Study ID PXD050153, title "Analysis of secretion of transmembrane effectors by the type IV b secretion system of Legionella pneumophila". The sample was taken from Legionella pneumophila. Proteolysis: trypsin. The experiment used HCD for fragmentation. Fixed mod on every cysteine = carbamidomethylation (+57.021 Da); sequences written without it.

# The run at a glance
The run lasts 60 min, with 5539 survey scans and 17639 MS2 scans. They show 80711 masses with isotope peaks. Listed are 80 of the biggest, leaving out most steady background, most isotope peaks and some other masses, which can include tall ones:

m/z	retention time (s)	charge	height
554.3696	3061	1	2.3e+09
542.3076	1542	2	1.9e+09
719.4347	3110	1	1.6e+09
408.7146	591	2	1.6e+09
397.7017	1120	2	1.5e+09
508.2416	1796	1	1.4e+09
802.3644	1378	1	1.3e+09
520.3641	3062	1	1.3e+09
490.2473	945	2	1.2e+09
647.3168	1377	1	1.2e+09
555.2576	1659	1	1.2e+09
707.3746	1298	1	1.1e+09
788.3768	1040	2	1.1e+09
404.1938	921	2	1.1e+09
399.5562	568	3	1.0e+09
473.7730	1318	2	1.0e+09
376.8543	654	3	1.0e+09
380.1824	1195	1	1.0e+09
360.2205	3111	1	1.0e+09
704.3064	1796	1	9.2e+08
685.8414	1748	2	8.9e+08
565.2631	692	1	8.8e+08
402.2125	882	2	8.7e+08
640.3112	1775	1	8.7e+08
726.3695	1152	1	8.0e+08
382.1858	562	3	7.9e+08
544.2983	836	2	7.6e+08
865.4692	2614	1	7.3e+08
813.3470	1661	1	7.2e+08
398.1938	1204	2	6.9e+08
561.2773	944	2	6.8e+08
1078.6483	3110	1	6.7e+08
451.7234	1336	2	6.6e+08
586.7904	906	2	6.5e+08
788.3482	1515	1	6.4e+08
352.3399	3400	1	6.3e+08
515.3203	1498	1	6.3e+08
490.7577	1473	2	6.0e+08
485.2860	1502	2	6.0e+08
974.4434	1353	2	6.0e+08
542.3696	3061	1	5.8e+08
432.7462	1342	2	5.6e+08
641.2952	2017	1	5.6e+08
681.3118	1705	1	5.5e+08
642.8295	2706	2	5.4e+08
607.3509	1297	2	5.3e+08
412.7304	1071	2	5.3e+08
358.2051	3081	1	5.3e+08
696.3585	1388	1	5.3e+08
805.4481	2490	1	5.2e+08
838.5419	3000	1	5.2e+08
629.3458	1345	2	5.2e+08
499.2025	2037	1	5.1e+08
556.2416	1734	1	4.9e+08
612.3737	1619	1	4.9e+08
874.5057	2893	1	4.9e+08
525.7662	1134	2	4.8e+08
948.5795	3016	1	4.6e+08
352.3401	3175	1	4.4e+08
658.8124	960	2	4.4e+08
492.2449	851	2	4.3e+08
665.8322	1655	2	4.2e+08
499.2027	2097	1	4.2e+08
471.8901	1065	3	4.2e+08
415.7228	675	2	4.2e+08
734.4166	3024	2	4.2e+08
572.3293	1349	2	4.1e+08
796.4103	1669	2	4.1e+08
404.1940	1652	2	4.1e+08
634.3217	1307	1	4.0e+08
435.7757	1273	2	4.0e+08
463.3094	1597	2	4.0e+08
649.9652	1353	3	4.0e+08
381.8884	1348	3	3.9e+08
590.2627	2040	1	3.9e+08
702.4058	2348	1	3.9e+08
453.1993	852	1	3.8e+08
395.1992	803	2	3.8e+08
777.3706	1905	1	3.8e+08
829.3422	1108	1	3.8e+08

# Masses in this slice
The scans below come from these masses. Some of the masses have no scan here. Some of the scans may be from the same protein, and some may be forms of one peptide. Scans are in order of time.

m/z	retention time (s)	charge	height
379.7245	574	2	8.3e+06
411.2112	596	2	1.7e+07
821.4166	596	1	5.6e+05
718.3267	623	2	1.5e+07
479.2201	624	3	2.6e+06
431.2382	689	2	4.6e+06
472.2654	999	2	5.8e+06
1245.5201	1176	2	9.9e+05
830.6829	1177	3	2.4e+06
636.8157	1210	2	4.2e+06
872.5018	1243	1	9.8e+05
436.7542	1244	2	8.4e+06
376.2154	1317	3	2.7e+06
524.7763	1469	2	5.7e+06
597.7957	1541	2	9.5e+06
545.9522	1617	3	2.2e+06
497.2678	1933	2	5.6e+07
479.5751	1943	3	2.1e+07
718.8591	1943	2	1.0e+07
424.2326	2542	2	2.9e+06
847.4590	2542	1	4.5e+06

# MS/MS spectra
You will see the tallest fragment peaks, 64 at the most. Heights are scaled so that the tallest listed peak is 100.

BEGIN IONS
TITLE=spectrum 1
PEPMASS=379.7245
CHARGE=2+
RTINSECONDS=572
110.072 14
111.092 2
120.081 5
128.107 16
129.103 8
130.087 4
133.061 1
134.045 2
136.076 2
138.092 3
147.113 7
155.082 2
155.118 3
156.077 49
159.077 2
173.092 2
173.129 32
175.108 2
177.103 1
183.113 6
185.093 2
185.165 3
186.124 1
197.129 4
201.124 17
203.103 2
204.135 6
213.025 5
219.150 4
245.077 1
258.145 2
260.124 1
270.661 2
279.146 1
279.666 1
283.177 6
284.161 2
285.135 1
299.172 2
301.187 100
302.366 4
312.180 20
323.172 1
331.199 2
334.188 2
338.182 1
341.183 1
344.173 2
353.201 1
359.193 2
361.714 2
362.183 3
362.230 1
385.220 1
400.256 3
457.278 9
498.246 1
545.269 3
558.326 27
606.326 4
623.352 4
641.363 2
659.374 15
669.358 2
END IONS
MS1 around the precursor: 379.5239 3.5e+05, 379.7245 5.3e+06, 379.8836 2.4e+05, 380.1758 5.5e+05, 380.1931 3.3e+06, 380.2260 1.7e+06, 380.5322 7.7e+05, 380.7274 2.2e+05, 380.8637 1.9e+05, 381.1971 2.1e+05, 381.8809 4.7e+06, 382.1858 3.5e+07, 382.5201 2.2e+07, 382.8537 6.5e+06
Assignment: VTTGVPGK (99%)
From: ATP synthase subunit a (atpB, A0AAN5TAZ0)
Peak labels:
147.113	y1
204.135	y2
301.187	y3
400.256	y4
457.278	y5
558.326	y6
279.666	y6(2+)
659.374	y7
201.124	b2
359.193	b4
129.103	y1-18
130.087	y1-17
186.124	y2-18
283.177	y3-18
270.661	y6-18(2+)
641.363	y7-18
183.113	b2-18
284.161	b3-18
341.183	b4-18
173.129	a2
331.199	a4
155.082	int(PG)
159.077	int(TG)
175.108	int(TT-28)
185.093	int(TT-18)
197.129	int(VP)
203.103	int(TT)
258.145	int(TGV)
260.124	int(TTG)

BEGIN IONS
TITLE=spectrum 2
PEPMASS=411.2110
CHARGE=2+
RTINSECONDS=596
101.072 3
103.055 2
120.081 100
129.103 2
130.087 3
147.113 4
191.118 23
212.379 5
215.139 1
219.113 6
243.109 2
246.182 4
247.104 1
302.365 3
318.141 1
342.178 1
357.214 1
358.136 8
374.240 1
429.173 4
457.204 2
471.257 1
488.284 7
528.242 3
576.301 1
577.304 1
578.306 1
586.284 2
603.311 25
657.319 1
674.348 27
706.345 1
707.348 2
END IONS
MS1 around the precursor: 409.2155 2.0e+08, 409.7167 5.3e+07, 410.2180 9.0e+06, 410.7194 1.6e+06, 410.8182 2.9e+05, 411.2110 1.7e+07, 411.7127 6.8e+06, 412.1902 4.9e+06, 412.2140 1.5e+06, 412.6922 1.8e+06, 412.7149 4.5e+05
Assignment: FADNQVK (99%)
From: ATP synthase subunit a (atpB, A0AAN5TAZ0)
Peak labels:
147.113	y1
246.182	y2
374.240	y3
488.284	y4
603.311	y5
674.348	y6
219.113	b2
129.103	y1-18
130.087	y1-17
357.214	y3-17
471.257	y4-17
586.284	y5-17
657.319	y6-17
191.118	a2
243.109	int(NQ)
342.178	int(NQV)
358.136	int(DNQ)
429.173	int(ADNQ)
457.204	int(DNQV)
101.072	imm(Q)
120.081	imm(F)

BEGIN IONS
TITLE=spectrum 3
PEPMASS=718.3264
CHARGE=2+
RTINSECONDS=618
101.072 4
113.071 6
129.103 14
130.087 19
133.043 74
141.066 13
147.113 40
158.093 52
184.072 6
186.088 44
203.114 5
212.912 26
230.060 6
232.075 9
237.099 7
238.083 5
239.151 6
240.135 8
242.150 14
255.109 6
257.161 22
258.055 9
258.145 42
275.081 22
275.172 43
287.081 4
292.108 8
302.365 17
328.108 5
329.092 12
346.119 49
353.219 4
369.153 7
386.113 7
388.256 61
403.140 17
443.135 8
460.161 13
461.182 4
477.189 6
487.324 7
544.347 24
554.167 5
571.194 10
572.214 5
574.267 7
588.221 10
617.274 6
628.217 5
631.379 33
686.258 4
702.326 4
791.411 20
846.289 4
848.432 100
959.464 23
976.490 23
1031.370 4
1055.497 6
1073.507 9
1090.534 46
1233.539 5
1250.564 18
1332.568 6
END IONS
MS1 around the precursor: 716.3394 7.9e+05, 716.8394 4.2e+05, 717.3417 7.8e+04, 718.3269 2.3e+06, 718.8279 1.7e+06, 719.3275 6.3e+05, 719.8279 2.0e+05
Assignment: NACNQGCSGVIQK (99%)
From: Acyltransferase (JBK99_02175, A0A128GNA1)
Peak labels:
147.113	y1
275.172	y2
388.256	y3
487.324	y4
544.347	y5
631.379	y6
791.411	y7
848.432	y8
976.490	y9
1090.534	y10
1250.564	y11
186.088	b2
346.119	b3
460.161	b4
588.221	b5
129.103	y1-18
130.087	y1-17
257.161	y2-18
258.145	y2-17
959.464	y9-17
1073.507	y10-17
1233.539	y11-17
617.274	y11-17(2+)
328.108	b3-18
329.092	b3-17
443.135	b4-17
571.194	b5-17
628.217	b6-17
1031.370	b10-17
158.093	a2
232.075	int(AC)
242.150	int(IQ)
275.081	int(CN)
403.140	int(CNQ)
101.072	imm(Q)
133.043	imm(C(cam))

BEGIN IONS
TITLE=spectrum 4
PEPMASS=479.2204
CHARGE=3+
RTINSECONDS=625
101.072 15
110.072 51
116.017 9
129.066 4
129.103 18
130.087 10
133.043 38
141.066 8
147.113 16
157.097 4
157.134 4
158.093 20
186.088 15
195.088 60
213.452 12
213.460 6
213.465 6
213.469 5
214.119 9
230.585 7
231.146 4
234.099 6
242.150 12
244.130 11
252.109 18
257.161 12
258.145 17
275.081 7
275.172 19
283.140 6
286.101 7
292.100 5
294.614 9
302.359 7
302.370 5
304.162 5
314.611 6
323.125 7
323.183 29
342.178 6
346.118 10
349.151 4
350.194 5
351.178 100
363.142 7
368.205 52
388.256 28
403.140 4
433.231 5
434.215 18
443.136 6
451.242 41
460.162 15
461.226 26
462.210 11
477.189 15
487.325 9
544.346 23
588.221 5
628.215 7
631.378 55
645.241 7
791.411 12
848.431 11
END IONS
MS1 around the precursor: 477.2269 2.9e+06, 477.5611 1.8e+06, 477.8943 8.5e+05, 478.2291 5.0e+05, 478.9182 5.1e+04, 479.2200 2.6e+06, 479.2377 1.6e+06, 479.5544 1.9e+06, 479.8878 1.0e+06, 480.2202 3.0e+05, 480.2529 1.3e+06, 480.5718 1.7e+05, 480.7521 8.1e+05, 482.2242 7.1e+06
Same neutral mass as scan 3, in a different charge state and at about the same time. The peaks in common include scan 3's y1, y2, y3, y4, y5, y6, y7 and y8.
Assignment: NACNQGCSGVIQK (99%)
From: Acyltransferase (JBK99_02175, A0A128GNA1)
Peak labels:
147.113	y1
275.172	y2
388.256	y3
487.325	y4
544.346	y5
631.378	y6
791.411	y7
848.431	y8
186.088	b2
346.118	b3
460.162	b4
588.221	b5
645.241	b6
129.103	y1-18
130.087	y1-17
257.161	y2-18
258.145	y2-17
443.136	b4-17
628.215	b6-17
158.093	a2
244.130	int(SGV)
403.140	int(CNQ)
101.072	imm(Q)
133.043	imm(C(cam))

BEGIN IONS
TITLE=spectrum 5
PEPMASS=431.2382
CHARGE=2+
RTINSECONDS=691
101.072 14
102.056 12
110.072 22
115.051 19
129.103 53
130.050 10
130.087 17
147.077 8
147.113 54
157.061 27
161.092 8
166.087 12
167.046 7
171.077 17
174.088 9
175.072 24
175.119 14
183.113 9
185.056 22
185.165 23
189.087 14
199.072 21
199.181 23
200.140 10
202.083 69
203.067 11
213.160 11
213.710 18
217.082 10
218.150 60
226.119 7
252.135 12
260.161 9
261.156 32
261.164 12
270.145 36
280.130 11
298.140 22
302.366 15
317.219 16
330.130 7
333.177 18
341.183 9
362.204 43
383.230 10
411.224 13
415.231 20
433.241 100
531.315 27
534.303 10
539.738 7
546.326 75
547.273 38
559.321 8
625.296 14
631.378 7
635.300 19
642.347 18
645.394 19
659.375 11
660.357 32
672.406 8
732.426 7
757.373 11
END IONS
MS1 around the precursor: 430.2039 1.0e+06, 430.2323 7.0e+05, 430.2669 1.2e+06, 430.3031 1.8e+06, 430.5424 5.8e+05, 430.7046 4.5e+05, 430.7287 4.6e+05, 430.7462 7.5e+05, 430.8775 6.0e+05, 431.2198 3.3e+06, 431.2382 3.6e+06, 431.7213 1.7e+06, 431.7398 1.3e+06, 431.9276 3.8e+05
Assignment: ESVLATNK (99%)
From: Bax inhibitor-1/YccA family protein (yccA, A0A131MJF5)
Peak labels:
147.113	y1
261.156	y2
362.204	y3
433.241	y4
546.326	y5
645.394	y6
732.426	y7
217.082	b2
129.103	y1-18
130.087	y1-17
415.231	y4-18
199.072	b2-18
298.140	b3-18
411.224	b4-18
102.056	a1
189.087	a2

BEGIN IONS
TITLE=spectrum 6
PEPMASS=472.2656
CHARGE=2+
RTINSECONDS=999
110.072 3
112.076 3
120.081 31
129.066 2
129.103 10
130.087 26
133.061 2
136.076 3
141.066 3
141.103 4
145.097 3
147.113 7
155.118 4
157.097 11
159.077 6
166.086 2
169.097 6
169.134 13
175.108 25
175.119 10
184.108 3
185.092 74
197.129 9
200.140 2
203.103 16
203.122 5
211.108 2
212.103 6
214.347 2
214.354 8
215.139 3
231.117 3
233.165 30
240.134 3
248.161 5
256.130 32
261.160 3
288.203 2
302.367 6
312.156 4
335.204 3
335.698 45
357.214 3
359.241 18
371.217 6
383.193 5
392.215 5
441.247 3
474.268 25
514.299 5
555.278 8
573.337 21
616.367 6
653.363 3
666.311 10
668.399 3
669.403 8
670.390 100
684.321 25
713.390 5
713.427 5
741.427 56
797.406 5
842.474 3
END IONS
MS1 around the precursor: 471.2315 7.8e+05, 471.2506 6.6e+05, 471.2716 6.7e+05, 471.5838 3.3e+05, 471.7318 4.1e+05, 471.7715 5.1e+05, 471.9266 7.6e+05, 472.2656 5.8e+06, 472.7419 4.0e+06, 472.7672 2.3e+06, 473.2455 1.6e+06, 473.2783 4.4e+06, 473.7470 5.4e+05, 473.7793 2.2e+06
Assignment: TTAPVDAIR (99%)
From: Acetyl-CoA C-acetyltransferase (paaJ, A0A128XET3)
Peak labels:
175.119	y1
288.203	y2
359.241	y3
474.268	y4
573.337	y5
670.390	y6
335.698	y6(2+)
741.427	y7
371.217	y7(2+)
842.474	y8
203.103	b2
653.363	y6-17
185.092	b2-18
256.130	b3-18
175.108	a2
141.103	int(AP-28)
169.097	int(AP)
169.134	int(PV-28)
197.129	int(PV)
312.156	int(PVD)
383.193	int(APVD)

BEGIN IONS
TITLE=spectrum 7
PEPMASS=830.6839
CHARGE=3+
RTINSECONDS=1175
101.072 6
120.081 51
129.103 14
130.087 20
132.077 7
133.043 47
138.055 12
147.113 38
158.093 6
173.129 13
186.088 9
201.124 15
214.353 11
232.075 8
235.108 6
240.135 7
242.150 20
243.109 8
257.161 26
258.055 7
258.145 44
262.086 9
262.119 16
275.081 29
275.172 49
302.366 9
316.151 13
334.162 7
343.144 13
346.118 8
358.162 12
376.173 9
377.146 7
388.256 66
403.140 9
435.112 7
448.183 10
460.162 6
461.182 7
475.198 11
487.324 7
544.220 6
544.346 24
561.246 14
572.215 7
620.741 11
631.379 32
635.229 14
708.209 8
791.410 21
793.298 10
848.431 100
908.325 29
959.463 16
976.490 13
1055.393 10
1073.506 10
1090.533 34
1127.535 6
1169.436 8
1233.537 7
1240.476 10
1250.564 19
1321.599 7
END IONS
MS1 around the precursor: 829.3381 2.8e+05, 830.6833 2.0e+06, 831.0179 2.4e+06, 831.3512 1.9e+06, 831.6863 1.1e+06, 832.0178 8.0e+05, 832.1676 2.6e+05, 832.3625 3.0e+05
Against scan 4, this peptide measures about 1054.39 Da heavier. Recurring here: that scan's y1, y2, y3, y4, y5, y6, y7 and y8. Moved by the same mass: scan 4's b2 to 1240.476 (b11 here).
Assignment: VTCNCSADFNACNQGCSGVIQK (99%)
From: Acyltransferase (JBK99_02175, A0A128GNA1)
Peak labels:
147.113	y1
275.172	y2
388.256	y3
487.324	y4
544.346	y5
631.379	y6
791.410	y7
848.431	y8
976.490	y9
1090.533	y10
1250.564	y11
1321.599	y12
201.124	b2
475.198	b4
635.229	b5
793.298	b7
908.325	b8
1055.393	b9
1169.436	b10
1240.476	b11
129.103	y1-18
130.087	y1-17
257.161	y2-18
258.145	y2-17
959.463	y9-17
1073.506	y10-17
1233.537	y11-17
343.144	b3-18
173.129	a2
158.093	int(NA-28)
186.088	int(NA)
232.075	int(AC)
242.150	int(IQ)
243.109	int(NQ)
262.086	int(TC)
262.119	int(FN)
275.081	int(CN)
346.118	int(NAC)
377.146	int(DFN)
403.140	int(CNQ)
435.112	int(CNC)
448.183	int(ADFN)
460.162	int(NACN)
101.072	imm(Q)
120.081	imm(F)
133.043	imm(C(cam))

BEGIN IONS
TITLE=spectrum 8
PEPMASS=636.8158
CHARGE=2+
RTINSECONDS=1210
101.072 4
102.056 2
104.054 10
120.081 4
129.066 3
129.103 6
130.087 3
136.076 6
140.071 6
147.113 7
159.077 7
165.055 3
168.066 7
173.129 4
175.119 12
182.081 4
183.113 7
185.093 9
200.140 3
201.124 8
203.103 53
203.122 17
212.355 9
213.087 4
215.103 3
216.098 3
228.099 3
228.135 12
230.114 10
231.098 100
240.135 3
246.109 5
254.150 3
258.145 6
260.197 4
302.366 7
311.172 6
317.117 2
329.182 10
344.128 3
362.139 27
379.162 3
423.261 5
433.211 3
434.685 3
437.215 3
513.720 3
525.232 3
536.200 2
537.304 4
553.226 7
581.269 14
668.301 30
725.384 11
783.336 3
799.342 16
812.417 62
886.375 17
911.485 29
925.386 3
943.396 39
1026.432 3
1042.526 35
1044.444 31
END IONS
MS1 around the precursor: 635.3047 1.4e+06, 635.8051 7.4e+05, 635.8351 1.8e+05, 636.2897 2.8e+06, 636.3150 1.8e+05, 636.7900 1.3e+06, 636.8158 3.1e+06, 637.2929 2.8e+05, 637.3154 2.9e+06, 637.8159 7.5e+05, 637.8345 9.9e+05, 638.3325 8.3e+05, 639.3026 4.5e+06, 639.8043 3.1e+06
Assignment: TEMVSSTNYIK (90%)
From: ATP synthase subunit a (atpB, A0AAN5TAZ0)
Peak labels:
147.113	y1
260.197	y2
423.261	y3
537.304	y4
725.384	y6
812.417	y7
911.485	y8
1042.526	y9
231.098	b2
362.139	b3
129.103	y1-18
130.087	y1-17
213.087	b2-18
344.128	b3-18
203.103	a2
216.098	int(TN)
379.162	int(TNY)
102.056	imm(E)
104.054	imm(M)
136.076	imm(Y)
Probable co-eluting peptide: AGVTGSMSGSFDR (2+, m/z 636.29): b2 129.066, y1 175.119, b3 228.135, b4 329.182, y3 437.215, y5 581.269, y6 668.301, y7 799.342, y8 886.375, y9 943.396, y10 1044.444

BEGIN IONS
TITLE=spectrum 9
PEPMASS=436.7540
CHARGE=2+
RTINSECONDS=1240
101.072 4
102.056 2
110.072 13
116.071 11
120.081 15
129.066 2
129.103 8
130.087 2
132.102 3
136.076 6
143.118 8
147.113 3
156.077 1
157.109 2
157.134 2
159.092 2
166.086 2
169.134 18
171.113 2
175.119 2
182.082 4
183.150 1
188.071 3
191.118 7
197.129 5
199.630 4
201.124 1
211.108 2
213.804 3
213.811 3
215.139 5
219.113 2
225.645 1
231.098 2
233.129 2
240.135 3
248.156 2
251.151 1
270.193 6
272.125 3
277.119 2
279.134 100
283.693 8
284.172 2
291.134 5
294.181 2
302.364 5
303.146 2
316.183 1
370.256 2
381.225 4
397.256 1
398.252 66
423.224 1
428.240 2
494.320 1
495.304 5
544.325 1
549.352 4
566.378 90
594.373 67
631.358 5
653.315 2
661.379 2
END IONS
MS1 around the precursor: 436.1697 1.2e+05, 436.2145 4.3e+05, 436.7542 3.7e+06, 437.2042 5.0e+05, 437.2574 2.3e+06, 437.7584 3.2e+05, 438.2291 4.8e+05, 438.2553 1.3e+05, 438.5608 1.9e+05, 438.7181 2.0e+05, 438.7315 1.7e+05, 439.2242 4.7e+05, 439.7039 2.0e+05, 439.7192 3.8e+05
Assignment: RLQPVPY (90%)
From: Acyltransferase (JBK99_02175, A0A128GNA1)
Peak labels:
182.082	y1
279.134	y2
270.193	b2
398.252	b3
495.304	b4
248.156	b4(2+)
594.373	b5
381.225	b3-17
370.256	a3
566.378	a5
428.240	p-17(2+)
169.134	int(PV-28)
197.129	int(PV)
294.181	int(PVP)
101.072	imm(Q)
136.076	imm(Y)

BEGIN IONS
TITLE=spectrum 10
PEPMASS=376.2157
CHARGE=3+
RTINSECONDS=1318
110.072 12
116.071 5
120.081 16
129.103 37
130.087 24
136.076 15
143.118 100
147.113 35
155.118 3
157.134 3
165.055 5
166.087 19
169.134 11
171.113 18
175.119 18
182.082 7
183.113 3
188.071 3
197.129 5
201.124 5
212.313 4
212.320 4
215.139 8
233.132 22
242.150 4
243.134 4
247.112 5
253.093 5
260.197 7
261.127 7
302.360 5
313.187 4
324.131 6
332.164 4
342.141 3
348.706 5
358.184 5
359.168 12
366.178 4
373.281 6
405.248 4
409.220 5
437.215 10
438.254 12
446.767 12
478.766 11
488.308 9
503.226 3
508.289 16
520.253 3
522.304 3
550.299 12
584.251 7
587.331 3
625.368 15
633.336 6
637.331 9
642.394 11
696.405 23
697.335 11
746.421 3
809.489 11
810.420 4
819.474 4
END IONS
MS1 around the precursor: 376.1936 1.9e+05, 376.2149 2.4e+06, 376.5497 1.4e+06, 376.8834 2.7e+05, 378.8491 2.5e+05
Assignment: AVM(+15.99)LAHDLIK (99%)
From: Acetyl-CoA C-acetyltransferase (paaJ, A0A128XET3)
Peak labels:
147.113	y1
260.197	y2
373.281	y3
488.308	y4
625.368	y5
313.187	y5(2+)
696.405	y6
348.706	y6(2+)
809.489	y7
405.248	y7(2+)
478.766	y8(2+)
171.113	b2
129.103	y1-18
130.087	y1-17
446.767	y8-64(2+)
143.118	a2
233.132	int(M(+15.99)L-28)
247.112	int(VM(+15.99))
253.093	int(HD)
261.127	int(M(+15.99)L)
324.131	int(AHD)
332.164	int(M(+15.99)LA)
366.178	int(HDL)
437.215	int(LAHD)
110.072	imm(H)

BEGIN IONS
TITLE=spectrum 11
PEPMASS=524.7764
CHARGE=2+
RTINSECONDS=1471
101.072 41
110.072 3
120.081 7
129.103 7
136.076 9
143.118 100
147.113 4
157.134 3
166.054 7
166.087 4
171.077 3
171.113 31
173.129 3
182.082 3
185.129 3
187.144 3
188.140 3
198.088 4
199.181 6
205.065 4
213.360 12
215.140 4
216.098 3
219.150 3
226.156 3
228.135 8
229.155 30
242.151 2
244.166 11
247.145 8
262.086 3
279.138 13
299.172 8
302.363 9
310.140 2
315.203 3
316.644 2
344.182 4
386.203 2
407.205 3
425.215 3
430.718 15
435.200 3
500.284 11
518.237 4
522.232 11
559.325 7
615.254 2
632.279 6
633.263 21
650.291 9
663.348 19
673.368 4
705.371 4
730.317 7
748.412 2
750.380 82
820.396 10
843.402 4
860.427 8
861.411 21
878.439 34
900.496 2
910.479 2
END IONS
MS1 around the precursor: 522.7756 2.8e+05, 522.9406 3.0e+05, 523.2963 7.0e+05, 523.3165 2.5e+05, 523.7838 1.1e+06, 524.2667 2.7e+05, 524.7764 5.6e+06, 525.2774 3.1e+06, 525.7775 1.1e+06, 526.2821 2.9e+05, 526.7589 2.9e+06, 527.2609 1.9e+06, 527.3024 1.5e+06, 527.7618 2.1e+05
Assignment: GLQSYRDPL (99%)
From: Acyltransferase (JBK99_02175, A0A128GNA1)
Peak labels:
229.155	y2
344.182	y3
500.284	y4
663.348	y5
750.380	y6
878.439	y7
171.113	b2
299.172	b3
386.203	b4
705.371	b6
820.396	b7
860.427	y7-18
861.411	y7-17
430.718	y7-18(2+)
143.118	a2
198.088	int(QS-18)
216.098	int(QS)
242.151	int(LQ)
407.205	int(SYR)
435.200	int(YRD)
522.232	int(SYRD)
101.072	imm(Q)
136.076	imm(Y)

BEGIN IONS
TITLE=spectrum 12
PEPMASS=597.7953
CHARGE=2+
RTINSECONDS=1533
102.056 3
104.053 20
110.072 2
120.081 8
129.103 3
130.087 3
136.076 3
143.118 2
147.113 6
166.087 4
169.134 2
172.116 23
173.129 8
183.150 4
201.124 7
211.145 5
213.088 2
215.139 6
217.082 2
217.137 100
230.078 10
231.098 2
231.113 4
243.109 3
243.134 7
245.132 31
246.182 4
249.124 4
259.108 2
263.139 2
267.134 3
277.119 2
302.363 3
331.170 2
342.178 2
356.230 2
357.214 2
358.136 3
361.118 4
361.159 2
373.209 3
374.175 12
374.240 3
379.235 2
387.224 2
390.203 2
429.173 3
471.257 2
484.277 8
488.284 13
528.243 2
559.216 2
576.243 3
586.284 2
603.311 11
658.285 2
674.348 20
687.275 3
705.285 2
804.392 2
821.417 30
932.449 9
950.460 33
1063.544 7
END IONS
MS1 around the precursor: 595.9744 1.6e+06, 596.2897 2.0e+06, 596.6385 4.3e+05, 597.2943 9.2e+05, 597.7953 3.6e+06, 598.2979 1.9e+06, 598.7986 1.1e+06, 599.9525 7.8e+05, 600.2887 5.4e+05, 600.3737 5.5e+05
Compared with scan 2, this peptide measures about 373.17 Da heavier. Recurring here: scan 2's y1, y2, y3, y4, y5 and y6.
Assignment: MLEFADNQVK (99%)
From: ATP synthase subunit a (atpB, A0AAN5TAZ0)
Peak labels:
147.113	y1
246.182	y2
374.240	y3
488.284	y4
603.311	y5
674.348	y6
821.417	y7
950.460	y8
1063.544	y9
245.132	b2
374.175	b3
129.103	y1-18
130.087	y1-17
356.230	y3-18
357.214	y3-17
471.257	y4-17
586.284	y5-17
804.392	y7-17
932.449	y8-18
217.137	a2
215.139	int(LE-28)
230.078	int(DN)
243.109	int(NQ)
243.134	int(LE)
249.124	int(EF-28)
259.108	int(EF-18)
277.119	int(EF)
342.178	int(NQV)
358.136	int(DNQ)
390.203	int(LEF)
429.173	int(ADNQ)
102.056	imm(E)
104.053	imm(M)
120.081	imm(F)

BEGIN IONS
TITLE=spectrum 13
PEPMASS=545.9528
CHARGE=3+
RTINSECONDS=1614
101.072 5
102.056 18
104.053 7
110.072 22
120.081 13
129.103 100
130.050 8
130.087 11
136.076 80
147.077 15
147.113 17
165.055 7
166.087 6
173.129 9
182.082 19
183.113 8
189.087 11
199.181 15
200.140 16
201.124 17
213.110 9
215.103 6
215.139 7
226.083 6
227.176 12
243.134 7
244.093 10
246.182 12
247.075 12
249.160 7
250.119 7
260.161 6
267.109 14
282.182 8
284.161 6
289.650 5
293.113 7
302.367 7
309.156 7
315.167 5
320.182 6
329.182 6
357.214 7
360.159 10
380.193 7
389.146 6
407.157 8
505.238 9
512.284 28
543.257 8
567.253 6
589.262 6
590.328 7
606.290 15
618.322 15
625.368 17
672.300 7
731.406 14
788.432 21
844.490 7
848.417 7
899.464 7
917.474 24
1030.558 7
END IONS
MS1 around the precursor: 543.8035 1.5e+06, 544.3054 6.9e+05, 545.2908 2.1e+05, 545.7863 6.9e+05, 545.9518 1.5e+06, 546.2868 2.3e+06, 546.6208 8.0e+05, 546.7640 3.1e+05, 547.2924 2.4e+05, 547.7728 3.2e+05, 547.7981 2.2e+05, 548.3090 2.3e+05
Assignment: AKENYLEYLHEVK (99%)
From: Acyltransferase (JBK99_02175, A0A128GNA1)
Peak labels:
147.113	y1
246.182	y2
512.284	y4
625.368	y5
788.432	y6
917.474	y7
1030.558	y8
200.140	b2
329.182	b3
606.290	b5
848.417	b7
129.103	y1-18
130.087	y1-17
357.214	y3-18
899.464	y7-18
183.113	b2-17
213.110	b4-18(2+)
589.262	b5-17
380.193	int(LHE)
389.146	int(ENY-18)
407.157	int(ENY)
543.257	int(EYLH)
102.056	imm(E)
110.072	imm(H)
136.076	imm(Y)

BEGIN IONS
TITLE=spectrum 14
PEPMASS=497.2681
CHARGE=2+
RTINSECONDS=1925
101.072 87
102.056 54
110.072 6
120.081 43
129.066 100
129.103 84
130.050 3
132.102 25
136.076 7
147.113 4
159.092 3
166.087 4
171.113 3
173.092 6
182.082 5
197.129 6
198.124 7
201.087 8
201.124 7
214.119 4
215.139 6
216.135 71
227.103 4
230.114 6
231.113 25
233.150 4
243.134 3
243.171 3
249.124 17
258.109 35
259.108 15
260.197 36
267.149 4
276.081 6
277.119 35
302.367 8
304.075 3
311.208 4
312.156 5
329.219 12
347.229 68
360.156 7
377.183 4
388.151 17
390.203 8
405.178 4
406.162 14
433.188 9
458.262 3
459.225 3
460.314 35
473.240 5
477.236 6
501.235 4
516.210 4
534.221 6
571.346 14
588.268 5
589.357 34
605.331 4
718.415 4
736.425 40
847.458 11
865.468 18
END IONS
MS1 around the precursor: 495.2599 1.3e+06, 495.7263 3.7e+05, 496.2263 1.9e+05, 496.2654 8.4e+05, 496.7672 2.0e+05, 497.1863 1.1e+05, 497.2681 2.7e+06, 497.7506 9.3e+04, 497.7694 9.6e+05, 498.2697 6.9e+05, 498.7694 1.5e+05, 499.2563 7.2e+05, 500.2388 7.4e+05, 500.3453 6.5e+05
Assignment: no peptide assigned

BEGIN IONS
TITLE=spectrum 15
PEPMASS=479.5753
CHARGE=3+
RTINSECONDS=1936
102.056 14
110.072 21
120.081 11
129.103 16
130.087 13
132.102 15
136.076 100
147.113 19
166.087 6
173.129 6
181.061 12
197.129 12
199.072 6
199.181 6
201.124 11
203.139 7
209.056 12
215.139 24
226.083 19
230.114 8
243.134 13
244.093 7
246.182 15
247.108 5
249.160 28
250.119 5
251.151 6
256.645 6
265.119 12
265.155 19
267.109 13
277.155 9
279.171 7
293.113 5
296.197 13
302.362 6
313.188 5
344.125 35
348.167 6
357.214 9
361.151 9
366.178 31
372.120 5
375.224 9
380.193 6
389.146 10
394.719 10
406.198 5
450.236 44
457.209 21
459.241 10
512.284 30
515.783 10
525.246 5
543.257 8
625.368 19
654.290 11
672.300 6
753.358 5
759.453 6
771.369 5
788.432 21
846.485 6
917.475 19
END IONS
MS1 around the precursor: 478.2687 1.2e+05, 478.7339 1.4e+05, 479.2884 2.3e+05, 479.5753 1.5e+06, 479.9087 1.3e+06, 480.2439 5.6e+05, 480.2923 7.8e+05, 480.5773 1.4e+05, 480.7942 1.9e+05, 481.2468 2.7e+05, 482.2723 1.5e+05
Against scan 13, this peptide measures about 199.13 Da lighter. Recurring here: scan 13's y1, y2, y4, y5, y6 and y7.
Assignment: ENYLEYLHEVK (99%)
From: Acyltransferase (JBK99_02175, A0A128GNA1)
Peak labels:
147.113	y1
246.182	y2
375.224	y3
512.284	y4
256.645	y4(2+)
625.368	y5
313.188	y5(2+)
788.432	y6
394.719	y6(2+)
917.475	y7
459.241	y7(2+)
515.783	y8(2+)
244.093	b2
129.103	y1-18
130.087	y1-17
357.214	y3-18
450.236	y7-18(2+)
226.083	b2-18
389.146	b3-18
102.056	a1
215.139	int(LE-28)
243.134	int(LE)
249.160	int(YL-28)
251.151	int(LH)
265.119	int(EY-28)
267.109	int(HE)
277.155	int(YL)
293.113	int(EY)
348.167	int(HEV-18)
366.178	int(HEV)
380.193	int(LHE)
406.198	int(YLE)
543.257	int(EYLH)
110.072	imm(H)
136.076	imm(Y)

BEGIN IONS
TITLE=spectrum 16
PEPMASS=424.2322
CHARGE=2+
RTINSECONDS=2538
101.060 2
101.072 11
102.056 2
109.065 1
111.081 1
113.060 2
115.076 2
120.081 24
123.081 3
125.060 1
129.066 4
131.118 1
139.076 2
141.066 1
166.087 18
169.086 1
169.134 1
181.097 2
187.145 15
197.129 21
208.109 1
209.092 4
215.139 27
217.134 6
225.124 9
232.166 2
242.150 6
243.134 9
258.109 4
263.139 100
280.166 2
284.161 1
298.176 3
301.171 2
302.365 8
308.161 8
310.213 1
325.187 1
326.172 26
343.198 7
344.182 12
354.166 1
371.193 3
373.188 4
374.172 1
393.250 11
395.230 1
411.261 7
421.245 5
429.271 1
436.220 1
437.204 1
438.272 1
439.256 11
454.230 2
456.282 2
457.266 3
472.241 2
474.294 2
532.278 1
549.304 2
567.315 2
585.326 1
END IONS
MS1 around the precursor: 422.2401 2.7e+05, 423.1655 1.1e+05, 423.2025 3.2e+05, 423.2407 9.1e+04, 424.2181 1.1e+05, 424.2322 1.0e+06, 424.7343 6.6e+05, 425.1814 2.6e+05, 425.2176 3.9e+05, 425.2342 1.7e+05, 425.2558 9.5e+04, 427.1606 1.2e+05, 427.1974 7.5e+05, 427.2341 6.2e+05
Assignment: ELTLQPF (98%)
From: ATP synthase subunit a (atpB, A0AAN5TAZ0)
Peak labels:
166.087	y1
263.139	y2
243.134	b2
344.182	b3
457.266	b4
585.326	b5
373.188	y3-18
374.172	y3-17
225.124	b2-18
326.172	b3-18
439.256	b4-18
567.315	b5-18
102.056	a1
215.139	a2
429.271	a4
242.150	int(LQ)
325.187	int(TLQ-18)
343.198	int(TLQ)
456.282	int(LTLQ)
101.072	imm(Q)
120.081	imm(F)

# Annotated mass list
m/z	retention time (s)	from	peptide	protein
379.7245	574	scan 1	VTTGVPGK	atpB
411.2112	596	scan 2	FADNQVK	atpB
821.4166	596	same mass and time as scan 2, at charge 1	FADNQVK	atpB
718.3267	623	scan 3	NACNQGCSGVIQK	Acyltransferase (A0A128GNA1)
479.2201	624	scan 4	NACNQGCSGVIQK	Acyltransferase (A0A128GNA1)
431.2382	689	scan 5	ESVLATNK	yccA
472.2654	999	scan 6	TTAPVDAIR	paaJ
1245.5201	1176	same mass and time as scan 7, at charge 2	VTCNCSADFNACNQGCSGVIQK	Acyltransferase (A0A128GNA1)
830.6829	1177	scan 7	VTCNCSADFNACNQGCSGVIQK	Acyltransferase (A0A128GNA1)
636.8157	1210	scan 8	TEMVSSTNYIK	atpB
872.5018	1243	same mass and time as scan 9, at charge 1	RLQPVPY	Acyltransferase (A0A128GNA1)
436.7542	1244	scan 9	RLQPVPY	Acyltransferase (A0A128GNA1)
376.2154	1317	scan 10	AVM(+15.99)LAHDLIK	paaJ
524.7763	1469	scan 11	GLQSYRDPL	Acyltransferase (A0A128GNA1)
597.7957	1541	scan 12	MLEFADNQVK	atpB
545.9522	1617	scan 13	AKENYLEYLHEVK	Acyltransferase (A0A128GNA1)
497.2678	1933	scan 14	no label	-
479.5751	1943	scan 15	ENYLEYLHEVK	Acyltransferase (A0A128GNA1)
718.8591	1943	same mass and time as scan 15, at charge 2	ENYLEYLHEVK	Acyltransferase (A0A128GNA1)
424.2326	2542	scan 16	ELTLQPF	atpB
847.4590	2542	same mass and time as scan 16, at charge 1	ELTLQPF	atpB

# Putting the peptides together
- Scans 1, 2, 8, 12 and 16: 5 peptides of ATP synthase subunit a (atpB, A0AAN5TAZ0). These scans cover residues 16-26, 76-83, 91-100 and 185-191 of its 292 residues.
- Scans 3, 4, 7, 9, 11, 13 and 15: 6 peptides of Acyltransferase (JBK99_02175, A0A128GNA1). These scans cover residues 65-77, 86-94 and 99-127 of its 129 residues.
- Scans 6 and 10: 2 peptides of Acetyl-CoA C-acetyltransferase (paaJ, A0A128XET3). These scans cover residues 96-105 and 291-299 of its 394 residues.